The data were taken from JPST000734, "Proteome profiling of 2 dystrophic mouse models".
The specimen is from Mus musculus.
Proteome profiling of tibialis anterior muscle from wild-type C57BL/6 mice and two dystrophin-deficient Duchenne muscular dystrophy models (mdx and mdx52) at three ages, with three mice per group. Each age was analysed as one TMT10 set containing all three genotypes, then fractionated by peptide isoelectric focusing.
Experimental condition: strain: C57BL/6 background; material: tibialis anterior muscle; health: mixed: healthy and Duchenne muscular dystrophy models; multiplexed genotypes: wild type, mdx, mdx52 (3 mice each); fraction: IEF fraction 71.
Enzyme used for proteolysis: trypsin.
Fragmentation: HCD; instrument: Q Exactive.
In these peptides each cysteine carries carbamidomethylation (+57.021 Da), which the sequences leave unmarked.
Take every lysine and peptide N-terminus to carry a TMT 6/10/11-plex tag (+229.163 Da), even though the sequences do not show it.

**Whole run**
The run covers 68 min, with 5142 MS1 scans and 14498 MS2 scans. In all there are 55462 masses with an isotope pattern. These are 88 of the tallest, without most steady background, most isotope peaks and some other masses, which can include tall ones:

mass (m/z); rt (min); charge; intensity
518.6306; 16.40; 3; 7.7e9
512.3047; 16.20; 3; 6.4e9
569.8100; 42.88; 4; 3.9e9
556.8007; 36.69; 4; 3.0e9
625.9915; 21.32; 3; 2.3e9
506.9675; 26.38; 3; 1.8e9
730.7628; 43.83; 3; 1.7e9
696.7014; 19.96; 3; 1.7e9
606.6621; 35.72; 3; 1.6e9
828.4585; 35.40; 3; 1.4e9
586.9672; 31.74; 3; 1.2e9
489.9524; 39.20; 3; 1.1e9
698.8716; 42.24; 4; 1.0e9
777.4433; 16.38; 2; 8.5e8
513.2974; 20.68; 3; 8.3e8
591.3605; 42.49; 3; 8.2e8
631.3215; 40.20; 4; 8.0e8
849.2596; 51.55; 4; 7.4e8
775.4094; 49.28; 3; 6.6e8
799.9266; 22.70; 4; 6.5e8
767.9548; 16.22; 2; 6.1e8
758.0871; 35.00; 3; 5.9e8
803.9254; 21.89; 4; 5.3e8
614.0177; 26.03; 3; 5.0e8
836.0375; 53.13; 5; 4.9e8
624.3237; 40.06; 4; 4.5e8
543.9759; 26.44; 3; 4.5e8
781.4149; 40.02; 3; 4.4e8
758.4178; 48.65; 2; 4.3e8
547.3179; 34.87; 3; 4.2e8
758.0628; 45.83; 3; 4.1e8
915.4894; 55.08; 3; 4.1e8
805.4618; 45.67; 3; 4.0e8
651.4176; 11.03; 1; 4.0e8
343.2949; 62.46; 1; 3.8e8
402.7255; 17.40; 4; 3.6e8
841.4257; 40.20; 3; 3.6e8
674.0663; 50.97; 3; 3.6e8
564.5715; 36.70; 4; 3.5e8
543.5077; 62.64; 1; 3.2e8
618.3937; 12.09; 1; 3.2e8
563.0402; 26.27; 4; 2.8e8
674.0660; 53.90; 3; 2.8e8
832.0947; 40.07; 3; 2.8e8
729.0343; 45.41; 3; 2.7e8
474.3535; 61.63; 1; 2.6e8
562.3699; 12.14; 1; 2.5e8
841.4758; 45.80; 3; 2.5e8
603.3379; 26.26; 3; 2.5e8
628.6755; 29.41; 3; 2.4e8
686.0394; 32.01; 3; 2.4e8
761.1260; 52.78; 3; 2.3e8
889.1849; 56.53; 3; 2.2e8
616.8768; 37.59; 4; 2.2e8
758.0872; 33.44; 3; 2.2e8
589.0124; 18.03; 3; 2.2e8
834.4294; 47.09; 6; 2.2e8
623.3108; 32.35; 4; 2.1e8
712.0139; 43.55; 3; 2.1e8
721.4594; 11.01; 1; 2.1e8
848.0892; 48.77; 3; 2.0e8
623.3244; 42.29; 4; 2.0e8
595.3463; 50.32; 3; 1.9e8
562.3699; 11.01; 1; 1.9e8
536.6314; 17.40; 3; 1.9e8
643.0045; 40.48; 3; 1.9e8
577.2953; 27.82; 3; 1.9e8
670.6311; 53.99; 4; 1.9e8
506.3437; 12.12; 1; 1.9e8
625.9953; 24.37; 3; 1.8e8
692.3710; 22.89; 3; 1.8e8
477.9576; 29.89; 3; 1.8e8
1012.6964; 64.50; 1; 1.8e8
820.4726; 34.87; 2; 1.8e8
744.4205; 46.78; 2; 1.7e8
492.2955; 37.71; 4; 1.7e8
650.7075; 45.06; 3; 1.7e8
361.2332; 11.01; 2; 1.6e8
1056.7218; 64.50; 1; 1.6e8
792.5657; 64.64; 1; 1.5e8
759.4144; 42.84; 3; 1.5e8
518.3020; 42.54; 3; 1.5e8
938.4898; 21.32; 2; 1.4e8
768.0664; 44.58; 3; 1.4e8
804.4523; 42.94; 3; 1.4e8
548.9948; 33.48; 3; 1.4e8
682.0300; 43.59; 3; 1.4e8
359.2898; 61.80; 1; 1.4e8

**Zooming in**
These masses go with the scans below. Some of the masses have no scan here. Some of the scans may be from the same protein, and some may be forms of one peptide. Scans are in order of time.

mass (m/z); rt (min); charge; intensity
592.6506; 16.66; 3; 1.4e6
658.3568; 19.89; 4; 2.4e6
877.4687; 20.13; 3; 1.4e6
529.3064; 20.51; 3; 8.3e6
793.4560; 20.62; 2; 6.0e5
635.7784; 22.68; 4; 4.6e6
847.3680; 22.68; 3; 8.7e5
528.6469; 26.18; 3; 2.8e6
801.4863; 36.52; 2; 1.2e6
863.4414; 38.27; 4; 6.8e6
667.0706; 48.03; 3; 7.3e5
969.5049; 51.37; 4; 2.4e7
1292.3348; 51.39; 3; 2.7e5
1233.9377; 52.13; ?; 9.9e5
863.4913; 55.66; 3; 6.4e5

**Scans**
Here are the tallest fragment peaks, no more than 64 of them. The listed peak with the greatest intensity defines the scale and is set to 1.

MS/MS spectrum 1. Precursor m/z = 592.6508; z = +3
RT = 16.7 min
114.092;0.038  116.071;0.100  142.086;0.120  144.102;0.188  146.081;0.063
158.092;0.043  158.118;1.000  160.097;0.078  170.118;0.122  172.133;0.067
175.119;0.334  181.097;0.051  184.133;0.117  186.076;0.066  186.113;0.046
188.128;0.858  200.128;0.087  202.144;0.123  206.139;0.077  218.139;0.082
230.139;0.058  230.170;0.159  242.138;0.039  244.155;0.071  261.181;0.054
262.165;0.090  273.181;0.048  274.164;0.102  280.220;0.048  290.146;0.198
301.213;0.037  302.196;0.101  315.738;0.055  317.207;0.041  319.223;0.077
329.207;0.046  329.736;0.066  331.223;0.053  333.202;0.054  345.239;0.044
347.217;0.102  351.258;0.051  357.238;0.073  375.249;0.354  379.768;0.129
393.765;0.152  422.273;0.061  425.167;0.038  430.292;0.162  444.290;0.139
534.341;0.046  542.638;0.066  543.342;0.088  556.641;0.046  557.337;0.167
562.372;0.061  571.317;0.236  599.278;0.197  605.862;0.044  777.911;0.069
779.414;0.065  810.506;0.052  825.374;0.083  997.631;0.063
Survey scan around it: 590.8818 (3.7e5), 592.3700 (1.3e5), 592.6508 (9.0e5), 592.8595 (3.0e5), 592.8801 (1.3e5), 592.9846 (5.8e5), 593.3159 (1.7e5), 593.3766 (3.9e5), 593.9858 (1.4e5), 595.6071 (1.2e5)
Proposed peptide: KAQTPEPM(ox)EDR
Assignment confidence: fairly confident, 90%
Other contenders: n/a
Ions assigned: 158.092 = y1-NH3; 175.119 = y1; 230.170 = intact tag; 290.146 = y2; 329.736 = b2^2+; 393.765 = b3^2+; 444.290 = b4^2+; 557.337 = b6^2+; 571.317 = precursor-CH4SO^3+; 599.278 = y5-CH4SO; 605.862 = b7^2+; 825.374 = y7-CH4SO

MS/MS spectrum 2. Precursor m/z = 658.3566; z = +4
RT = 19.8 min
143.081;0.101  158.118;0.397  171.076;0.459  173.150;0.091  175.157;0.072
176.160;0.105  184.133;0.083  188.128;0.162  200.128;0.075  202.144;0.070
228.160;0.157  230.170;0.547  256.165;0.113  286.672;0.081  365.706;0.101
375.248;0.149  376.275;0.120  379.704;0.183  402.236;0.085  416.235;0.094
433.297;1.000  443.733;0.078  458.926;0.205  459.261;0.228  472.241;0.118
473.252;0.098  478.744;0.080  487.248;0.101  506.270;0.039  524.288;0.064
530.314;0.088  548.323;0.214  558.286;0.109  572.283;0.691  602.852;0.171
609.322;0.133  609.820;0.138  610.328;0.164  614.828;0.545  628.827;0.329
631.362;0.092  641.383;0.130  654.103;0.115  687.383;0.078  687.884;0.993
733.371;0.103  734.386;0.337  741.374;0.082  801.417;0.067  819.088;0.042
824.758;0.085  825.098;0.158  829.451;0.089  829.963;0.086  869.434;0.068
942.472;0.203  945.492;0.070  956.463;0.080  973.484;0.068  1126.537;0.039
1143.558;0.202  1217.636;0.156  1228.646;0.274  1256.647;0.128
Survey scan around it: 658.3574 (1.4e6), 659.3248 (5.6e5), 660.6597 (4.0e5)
Proposed peptide: GERGEAGSP(ox)GIP(ox)GP(ox)KGEDGK
Assignment confidence: leaning, 75%
Other contenders: n/a
Ions assigned: 143.081 = internal-P(ox)G-CO; 171.076 = internal-P(ox)G; 230.170 = intact tag; 286.672 = b3^2+; 376.275 = y1; 379.704 = b5^2+; 402.236 = y7^3+; 416.235 = b2; 433.297 = y2; 443.733 = b7^2+; 458.926 = y9^3+; 459.261 = y9^3+ iso1; 487.248 = b8^2+; 530.314 = y3-H2O; 548.323 = y3; 572.283 = b10^2+; 602.852 = y7^2+; 628.827 = b11^2+; 631.362 = y8^2+; 641.383 = internal-P(ox)GP(ox)K; 654.103 = precursor-NH3^4+; 687.884 = y9^2+; 733.371 = b18^3+; 734.386 = y5; 741.374 = b5-NH3; 869.434 = b7-NH3; 945.492 = a8; 956.463 = b8-NH3; 973.484 = b8; 1126.537 = b10-NH3; 1143.558 = b10; 1228.646 = a11; 1256.647 = b11

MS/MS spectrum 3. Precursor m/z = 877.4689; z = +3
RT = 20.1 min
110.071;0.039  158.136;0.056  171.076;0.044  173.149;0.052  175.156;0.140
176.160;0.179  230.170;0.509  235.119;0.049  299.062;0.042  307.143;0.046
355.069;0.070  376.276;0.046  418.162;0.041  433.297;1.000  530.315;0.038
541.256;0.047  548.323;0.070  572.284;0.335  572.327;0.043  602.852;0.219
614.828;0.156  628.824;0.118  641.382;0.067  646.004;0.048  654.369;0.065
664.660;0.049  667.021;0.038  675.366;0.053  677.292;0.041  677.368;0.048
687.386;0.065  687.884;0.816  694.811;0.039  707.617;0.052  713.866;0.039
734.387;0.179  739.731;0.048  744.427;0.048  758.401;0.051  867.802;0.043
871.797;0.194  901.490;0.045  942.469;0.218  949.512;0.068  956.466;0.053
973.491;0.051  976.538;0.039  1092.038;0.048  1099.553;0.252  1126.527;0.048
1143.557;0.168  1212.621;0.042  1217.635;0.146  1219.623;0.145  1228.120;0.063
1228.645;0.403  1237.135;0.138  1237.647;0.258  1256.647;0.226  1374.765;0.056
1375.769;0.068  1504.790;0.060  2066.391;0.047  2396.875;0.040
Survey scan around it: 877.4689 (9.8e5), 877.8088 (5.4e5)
Proposed peptide: GERGEAGSP(ox)GIP(ox)GP(ox)KGEDGK
Assignment confidence: leaning, 75%
Other contenders: n/a
Ions assigned: 171.076 = internal-P(ox)G; 230.170 = intact tag; 376.276 = y1; 433.297 = y2; 530.315 = y3-H2O; 548.323 = y3; 572.284 = b10^2+; 602.852 = y7^2+; 628.824 = b11^2+; 641.382 = internal-P(ox)GP(ox)K; 677.368 = y4; 687.884 = y9^2+; 713.866 = b13^2+; 734.387 = y5; 744.427 = y10^2+; 758.401 = b5; 871.797 = precursor-NH3^3+; 901.490 = y14^2+; 956.466 = b8-NH3; 973.491 = b8; 1099.553 = b18^2+; 1126.527 = b10-NH3; 1143.557 = b10; 1228.645 = a11; 1256.647 = b11; 1374.765 = y9; 1375.769 = y9 iso1

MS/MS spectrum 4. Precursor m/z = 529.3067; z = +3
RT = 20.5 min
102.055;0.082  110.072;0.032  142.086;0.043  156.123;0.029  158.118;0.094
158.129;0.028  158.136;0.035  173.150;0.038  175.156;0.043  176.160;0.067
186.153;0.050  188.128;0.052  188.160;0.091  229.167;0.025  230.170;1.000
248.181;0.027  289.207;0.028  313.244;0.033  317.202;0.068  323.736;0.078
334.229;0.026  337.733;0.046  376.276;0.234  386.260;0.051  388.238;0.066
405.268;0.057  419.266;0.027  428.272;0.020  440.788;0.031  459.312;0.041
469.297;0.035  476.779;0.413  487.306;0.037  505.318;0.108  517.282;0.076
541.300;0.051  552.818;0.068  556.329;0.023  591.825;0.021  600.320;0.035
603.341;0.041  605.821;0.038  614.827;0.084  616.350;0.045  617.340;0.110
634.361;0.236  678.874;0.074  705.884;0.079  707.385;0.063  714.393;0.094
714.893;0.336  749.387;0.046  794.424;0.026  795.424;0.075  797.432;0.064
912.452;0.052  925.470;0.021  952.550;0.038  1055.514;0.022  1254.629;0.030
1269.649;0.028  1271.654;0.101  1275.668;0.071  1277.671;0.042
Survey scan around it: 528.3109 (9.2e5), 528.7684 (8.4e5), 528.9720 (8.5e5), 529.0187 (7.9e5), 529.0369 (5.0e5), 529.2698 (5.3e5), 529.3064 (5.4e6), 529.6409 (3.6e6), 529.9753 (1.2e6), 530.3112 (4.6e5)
Proposed peptide: SKYDEEK
Assignment confidence: confident, 99%
Other contenders: n/a
Ions assigned: 102.055 = Imm-E; 230.170 = intact tag; 289.207 = a1; 317.202 = b1; 337.733 = b2^2+; 376.276 = y1; 419.266 = b3^2+; 476.779 = b4^2+; 487.306 = y2-H2O; 505.318 = y2; 541.300 = b5^2+; 605.821 = b6^2+; 616.350 = y3-H2O; 617.340 = y3-NH3; 634.361 = y3; 749.387 = y4; 912.452 = y5; 952.550 = b4

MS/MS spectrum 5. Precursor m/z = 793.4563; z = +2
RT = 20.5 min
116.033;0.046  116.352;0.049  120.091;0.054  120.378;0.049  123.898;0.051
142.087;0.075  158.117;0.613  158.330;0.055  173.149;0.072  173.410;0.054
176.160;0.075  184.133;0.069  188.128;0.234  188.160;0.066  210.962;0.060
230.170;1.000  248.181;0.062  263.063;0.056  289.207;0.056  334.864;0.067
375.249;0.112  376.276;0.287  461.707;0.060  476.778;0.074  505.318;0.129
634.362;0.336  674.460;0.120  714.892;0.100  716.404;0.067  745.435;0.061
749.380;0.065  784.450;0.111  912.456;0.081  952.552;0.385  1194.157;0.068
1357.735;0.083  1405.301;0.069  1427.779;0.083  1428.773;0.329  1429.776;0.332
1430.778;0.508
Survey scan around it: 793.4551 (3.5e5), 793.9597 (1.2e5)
Same neutral mass as scan 4, in a different charge state and at about the same time. Shared peaks include scan 4's b4, b4^2+, y1, y2, y3, y4 and y5.
Proposed peptide: SKYDEEK
Assignment confidence: confident, 98%
Other contenders: n/a
Ions assigned: 230.170 = intact tag; 289.207 = a1; 376.276 = y1; 476.778 = b4^2+; 505.318 = y2; 634.362 = y3; 674.460 = b2; 749.380 = y4; 784.450 = precursor-H2O^2+; 912.456 = y5; 952.552 = b4

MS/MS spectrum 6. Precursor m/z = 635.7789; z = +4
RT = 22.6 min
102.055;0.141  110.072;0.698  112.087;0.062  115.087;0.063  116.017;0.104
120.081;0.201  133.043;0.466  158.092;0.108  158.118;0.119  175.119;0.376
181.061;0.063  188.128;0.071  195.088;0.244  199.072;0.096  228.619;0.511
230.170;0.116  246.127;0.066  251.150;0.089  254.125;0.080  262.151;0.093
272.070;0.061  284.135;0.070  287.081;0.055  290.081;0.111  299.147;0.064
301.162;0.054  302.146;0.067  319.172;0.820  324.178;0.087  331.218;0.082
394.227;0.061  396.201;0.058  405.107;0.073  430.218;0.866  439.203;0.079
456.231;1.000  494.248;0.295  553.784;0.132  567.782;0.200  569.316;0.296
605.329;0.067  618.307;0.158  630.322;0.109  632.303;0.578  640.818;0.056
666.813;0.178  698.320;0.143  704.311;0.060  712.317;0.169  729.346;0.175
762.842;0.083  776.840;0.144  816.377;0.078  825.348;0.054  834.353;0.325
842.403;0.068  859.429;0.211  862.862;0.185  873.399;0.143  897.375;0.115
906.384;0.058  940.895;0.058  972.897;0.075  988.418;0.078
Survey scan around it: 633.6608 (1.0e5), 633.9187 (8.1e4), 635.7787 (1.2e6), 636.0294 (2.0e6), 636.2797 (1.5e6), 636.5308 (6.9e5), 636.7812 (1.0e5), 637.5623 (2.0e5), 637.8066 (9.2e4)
Proposed peptide: TCRPDQFECEDGSCIHGSR
Assignment confidence: confident, 99%
Other contenders: n/a
Ions assigned: 102.055 = Imm-E; 110.072 = Imm-H; 112.087 = Imm-R-NH3; 120.081 = Imm-F; 133.043 = Imm-C(cam); 158.092 = y1-NH3; 175.119 = y1; 195.088 = internal-HG; 228.619 = y4^2+; 230.170 = intact tag; 251.150 = internal-IH; 262.151 = y2; 272.070 = internal-EC-H2O; 290.081 = internal-EC; 301.162 = y3-H2O; 302.146 = y3-NH3; 319.172 = y3; 324.178 = b3^2+; 331.218 = b1; 405.107 = internal-CED; 430.218 = b5^2+; 439.203 = y4-NH3; 456.231 = y4; 494.248 = b6^2+; 567.782 = b7^2+; 569.316 = y5; 630.322 = b3-NH3; 632.303 = b8^2+; 712.317 = b9^2+; 729.346 = y6; 776.840 = b10^2+; 816.377 = y7; 825.348 = b11-H2O^2+; 834.353 = b11^2+; 842.403 = b5-NH3; 859.429 = b5; 862.862 = b12^2+; 873.399 = y8; 897.375 = b13-H2O^2+; 906.384 = b13^2+; 988.418 = y9

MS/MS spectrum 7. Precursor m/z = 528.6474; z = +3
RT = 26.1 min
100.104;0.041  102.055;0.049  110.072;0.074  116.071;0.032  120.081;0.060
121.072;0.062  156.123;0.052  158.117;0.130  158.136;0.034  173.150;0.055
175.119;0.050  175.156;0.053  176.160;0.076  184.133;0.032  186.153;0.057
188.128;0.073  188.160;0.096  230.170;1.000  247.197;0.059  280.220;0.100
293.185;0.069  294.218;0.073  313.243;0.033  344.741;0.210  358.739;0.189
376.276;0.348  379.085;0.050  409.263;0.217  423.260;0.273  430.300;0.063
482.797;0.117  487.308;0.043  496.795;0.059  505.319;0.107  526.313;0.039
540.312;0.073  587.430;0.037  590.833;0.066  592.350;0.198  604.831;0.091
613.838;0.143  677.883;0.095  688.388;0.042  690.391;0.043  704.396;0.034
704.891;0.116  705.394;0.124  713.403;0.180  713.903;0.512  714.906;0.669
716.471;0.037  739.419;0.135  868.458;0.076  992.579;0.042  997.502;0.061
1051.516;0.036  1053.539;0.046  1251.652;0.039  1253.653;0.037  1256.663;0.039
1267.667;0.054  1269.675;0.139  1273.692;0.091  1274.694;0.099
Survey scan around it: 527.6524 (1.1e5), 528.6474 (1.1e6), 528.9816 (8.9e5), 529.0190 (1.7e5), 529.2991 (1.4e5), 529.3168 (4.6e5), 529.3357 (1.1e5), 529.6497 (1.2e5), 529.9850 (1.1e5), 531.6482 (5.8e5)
Proposed peptide: KEEFSEK
Assignment confidence: confident, 99%
Other contenders: n/a
Ions assigned: 102.055 = Imm-E; 120.081 = Imm-F; 230.170 = intact tag; 294.218 = b1^2+; 358.739 = b2^2+; 376.276 = y1; 423.260 = b3^2+; 487.308 = y2-H2O; 496.795 = b4^2+; 505.319 = y2; 540.312 = b5^2+; 587.430 = b1; 592.350 = y3; 604.831 = b6^2+; 716.471 = b2; 739.419 = y4; 868.458 = y5; 992.579 = b4; 997.502 = y6

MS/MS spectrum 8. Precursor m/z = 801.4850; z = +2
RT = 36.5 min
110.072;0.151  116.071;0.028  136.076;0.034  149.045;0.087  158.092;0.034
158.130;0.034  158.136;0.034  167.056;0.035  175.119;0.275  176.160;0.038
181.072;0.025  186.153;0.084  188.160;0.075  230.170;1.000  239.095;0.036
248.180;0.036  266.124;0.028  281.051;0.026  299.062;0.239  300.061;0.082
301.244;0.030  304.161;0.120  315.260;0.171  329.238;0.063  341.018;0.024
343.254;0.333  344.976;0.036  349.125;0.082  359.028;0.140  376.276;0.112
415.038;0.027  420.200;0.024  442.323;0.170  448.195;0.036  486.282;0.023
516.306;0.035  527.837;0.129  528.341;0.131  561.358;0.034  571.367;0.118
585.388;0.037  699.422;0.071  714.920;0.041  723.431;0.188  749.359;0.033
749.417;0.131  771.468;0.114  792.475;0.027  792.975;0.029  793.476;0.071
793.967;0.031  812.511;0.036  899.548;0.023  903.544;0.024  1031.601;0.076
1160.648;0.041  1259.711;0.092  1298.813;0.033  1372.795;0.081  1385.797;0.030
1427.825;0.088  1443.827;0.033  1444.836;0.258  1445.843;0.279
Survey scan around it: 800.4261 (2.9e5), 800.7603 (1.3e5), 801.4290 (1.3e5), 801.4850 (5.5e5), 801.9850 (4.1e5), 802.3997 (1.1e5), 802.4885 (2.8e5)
Proposed peptide: LVEQLKEER
Assignment confidence: confident, 99%
Other contenders: n/a
Ions assigned: 158.092 = y1-NH3; 175.119 = y1; 230.170 = intact tag; 304.161 = y2; 315.260 = a1; 343.254 = b1; 442.323 = b2; 516.306 = y6^2+; 571.367 = b3; 585.388 = b6^2+; 699.422 = b4; 792.475 = precursor-H2O^2+; 792.975 = precursor-NH3^2+; 812.511 = b5; 903.544 = y5; 1031.601 = y6; 1160.648 = y7; 1259.711 = y8; 1298.813 = b7

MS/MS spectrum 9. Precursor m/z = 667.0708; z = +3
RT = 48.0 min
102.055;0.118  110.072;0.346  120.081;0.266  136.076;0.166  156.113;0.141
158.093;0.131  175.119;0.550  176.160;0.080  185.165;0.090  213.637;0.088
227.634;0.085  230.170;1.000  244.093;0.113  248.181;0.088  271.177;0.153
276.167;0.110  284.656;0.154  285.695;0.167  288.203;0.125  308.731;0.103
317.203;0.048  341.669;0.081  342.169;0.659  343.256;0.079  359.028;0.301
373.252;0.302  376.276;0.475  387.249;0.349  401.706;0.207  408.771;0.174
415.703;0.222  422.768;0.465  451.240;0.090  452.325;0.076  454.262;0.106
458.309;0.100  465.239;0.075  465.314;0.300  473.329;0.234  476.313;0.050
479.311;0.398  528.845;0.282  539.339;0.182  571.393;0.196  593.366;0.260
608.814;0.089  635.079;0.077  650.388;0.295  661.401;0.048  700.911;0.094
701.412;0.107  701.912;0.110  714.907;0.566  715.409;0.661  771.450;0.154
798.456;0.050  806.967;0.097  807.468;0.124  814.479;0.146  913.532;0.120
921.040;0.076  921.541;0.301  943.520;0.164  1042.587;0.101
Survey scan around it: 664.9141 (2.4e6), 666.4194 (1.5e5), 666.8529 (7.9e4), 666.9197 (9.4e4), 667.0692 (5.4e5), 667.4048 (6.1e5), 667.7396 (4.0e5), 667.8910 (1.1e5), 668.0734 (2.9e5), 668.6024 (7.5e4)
Proposed peptide: GKEALVENEIAVLR
Assignment confidence: confident, 99%
Other contenders: n/a
Ions assigned: 102.055 = Imm-E; 158.093 = y1-NH3; 175.119 = y1; 230.170 = intact tag; 271.177 = y2-NH3; 288.203 = y2; 387.249 = b3^2+; 422.768 = b4^2+; 458.309 = y4; 479.311 = b5^2+; 528.845 = b6^2+; 571.393 = y5; 593.366 = b7^2+; 650.388 = b8^2+; 661.401 = precursor-NH3^3+; 714.907 = b9^2+; 715.409 = b9^2+ iso1; 771.450 = b10^2+; 798.456 = b11-NH3^2+; 806.967 = b11^2+; 807.468 = b11^2+ iso1; 814.479 = y7; 943.520 = y8; 1042.587 = y9

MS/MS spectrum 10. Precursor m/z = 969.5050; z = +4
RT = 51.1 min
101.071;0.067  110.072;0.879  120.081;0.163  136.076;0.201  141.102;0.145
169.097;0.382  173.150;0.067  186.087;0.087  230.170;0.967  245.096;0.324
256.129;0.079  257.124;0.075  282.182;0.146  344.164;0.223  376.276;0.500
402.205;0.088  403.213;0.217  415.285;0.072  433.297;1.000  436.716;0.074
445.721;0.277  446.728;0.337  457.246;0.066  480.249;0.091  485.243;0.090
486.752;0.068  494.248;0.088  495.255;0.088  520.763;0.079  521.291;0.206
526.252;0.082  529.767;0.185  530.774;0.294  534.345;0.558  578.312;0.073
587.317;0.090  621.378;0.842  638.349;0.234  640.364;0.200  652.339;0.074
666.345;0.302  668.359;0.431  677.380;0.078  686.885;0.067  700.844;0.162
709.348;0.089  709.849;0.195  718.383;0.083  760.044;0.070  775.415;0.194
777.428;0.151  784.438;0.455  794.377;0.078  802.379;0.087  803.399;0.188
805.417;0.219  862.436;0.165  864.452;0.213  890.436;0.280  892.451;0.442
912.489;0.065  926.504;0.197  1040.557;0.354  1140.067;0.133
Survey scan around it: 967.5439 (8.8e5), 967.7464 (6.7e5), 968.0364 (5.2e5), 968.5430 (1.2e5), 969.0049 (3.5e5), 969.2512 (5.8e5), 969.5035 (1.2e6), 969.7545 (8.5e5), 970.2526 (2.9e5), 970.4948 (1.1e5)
Proposed peptide: FGSFHSPALEDADFDGKPM(ox)VLVAGQYSTGK
Assignment confidence: confident, 99%
Other contenders: n/a
Ions assigned: 101.071 = Imm-Q; 110.072 = Imm-H; 120.081 = Imm-F; 136.076 = Imm-Y; 141.102 = internal-PA-CO; 169.097 = internal-PA; 186.087 = internal-GQ; 230.170 = intact tag; 245.096 = internal-PM(ox); 256.129 = internal-SPA; 257.124 = internal-AGQ; 282.182 = internal-PAL; 344.164 = internal-PM(ox)V; 376.276 = y1; 403.213 = b5^2+; 415.285 = y2-H2O; 433.297 = y2; 446.728 = b6^2+; 457.246 = internal-PM(ox)VL; 495.255 = b7^2+; 521.291 = b3; 526.252 = internal-PALED; 530.774 = b8^2+; 534.345 = y3; 578.312 = b9-H2O^2+; 587.317 = b9^2+; 621.378 = y4; 640.364 = a4; 668.359 = b4; 677.380 = internal-FDGK; 709.348 = b11^2+; 777.428 = a5; 784.438 = y5; 802.379 = b13^2+; 805.417 = b5; 864.452 = a6; 892.451 = b6; 1040.557 = y8

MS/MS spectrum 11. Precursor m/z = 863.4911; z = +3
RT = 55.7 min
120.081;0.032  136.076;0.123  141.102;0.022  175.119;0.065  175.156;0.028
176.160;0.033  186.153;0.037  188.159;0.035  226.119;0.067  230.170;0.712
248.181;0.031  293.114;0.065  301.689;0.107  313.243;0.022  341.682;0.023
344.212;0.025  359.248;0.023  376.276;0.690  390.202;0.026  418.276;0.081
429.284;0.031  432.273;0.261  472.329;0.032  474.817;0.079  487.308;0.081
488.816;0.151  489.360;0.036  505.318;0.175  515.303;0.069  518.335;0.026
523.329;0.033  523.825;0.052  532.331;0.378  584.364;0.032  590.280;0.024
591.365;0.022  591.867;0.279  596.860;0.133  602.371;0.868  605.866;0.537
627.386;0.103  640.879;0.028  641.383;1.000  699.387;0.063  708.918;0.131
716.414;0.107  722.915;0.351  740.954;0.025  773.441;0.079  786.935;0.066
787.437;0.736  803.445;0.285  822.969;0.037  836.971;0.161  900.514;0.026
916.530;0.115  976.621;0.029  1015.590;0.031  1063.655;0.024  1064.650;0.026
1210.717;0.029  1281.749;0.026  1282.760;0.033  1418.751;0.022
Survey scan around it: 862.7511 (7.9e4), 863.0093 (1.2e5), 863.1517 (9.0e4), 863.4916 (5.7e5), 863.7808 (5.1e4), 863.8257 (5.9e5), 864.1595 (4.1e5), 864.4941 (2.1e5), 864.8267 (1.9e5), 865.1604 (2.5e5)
Proposed peptide: FKEISFAYEVLSNPEK
Assignment confidence: confident, 99%
Other contenders: n/a
Ions assigned: 120.081 = Imm-F; 136.076 = Imm-Y; 230.170 = intact tag; 293.114 = internal-YE; 301.689 = y3^2+; 359.248 = y1-NH3; 376.276 = y1; 432.273 = b3^2+; 487.308 = y2-H2O; 488.816 = b4^2+; 505.318 = y2; 523.329 = b5-H2O^2+; 532.331 = b5^2+; 584.364 = y3-H2O; 596.860 = b6-H2O^2+; 602.371 = y3; 605.866 = b6^2+; 641.383 = b7^2+; 699.387 = y4-NH3; 716.414 = y4; 722.915 = b8^2+; 787.437 = b9^2+; 803.445 = y5; 836.971 = b10^2+; 916.530 = y6; 976.621 = b4; 1015.590 = y7; 1063.655 = b5; 1064.650 = b5 iso1; 1210.717 = b6; 1281.749 = b7; 1282.760 = b7 iso1

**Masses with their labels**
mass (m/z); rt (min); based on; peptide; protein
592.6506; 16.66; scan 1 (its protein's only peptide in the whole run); KAQTPEPM(ox)EDR; Ccdc9b (rests on one peptide)
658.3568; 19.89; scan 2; GERGEAGSP(ox)GIP(ox)GP(ox)KGEDGK (uncertain); Col3a1, if the peptide is right
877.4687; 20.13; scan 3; GERGEAGSP(ox)GIP(ox)GP(ox)KGEDGK (uncertain); Col3a1, if the peptide is right
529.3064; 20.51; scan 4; SKYDEEK; Eea1
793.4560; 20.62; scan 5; SKYDEEK; Eea1
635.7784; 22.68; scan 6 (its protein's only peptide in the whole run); TCRPDQFECEDGSCIHGSR; Vldlr (rests on one peptide)
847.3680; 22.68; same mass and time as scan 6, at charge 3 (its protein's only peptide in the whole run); TCRPDQFECEDGSCIHGSR; Vldlr (rests on one peptide)
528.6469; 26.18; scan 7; KEEFSEK; Eea1
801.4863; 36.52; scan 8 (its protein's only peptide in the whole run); LVEQLKEER; Luc7l3 (rests on one peptide)
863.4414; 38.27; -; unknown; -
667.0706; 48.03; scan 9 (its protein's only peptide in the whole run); GKEALVENEIAVLR; Pnck (rests on one peptide)
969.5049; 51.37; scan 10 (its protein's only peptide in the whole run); FGSFHSPALEDADFDGKPM(ox)VLVAGQYSTGK; Ehd2 (rests on one peptide)
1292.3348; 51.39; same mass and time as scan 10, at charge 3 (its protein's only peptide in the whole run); FGSFHSPALEDADFDGKPM(ox)VLVAGQYSTGK; Ehd2 (rests on one peptide)
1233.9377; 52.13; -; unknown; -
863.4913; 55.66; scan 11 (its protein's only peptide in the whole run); FKEISFAYEVLSNPEK; Dnaja2 (rests on one peptide)

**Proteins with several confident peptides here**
- Scans 4, 5 and 7: 2 peptides of Early endosome antigen 1 (Eea1, Q8BL66). These scans cover residues 177-183 and 1208-1214 of its 1411 residues.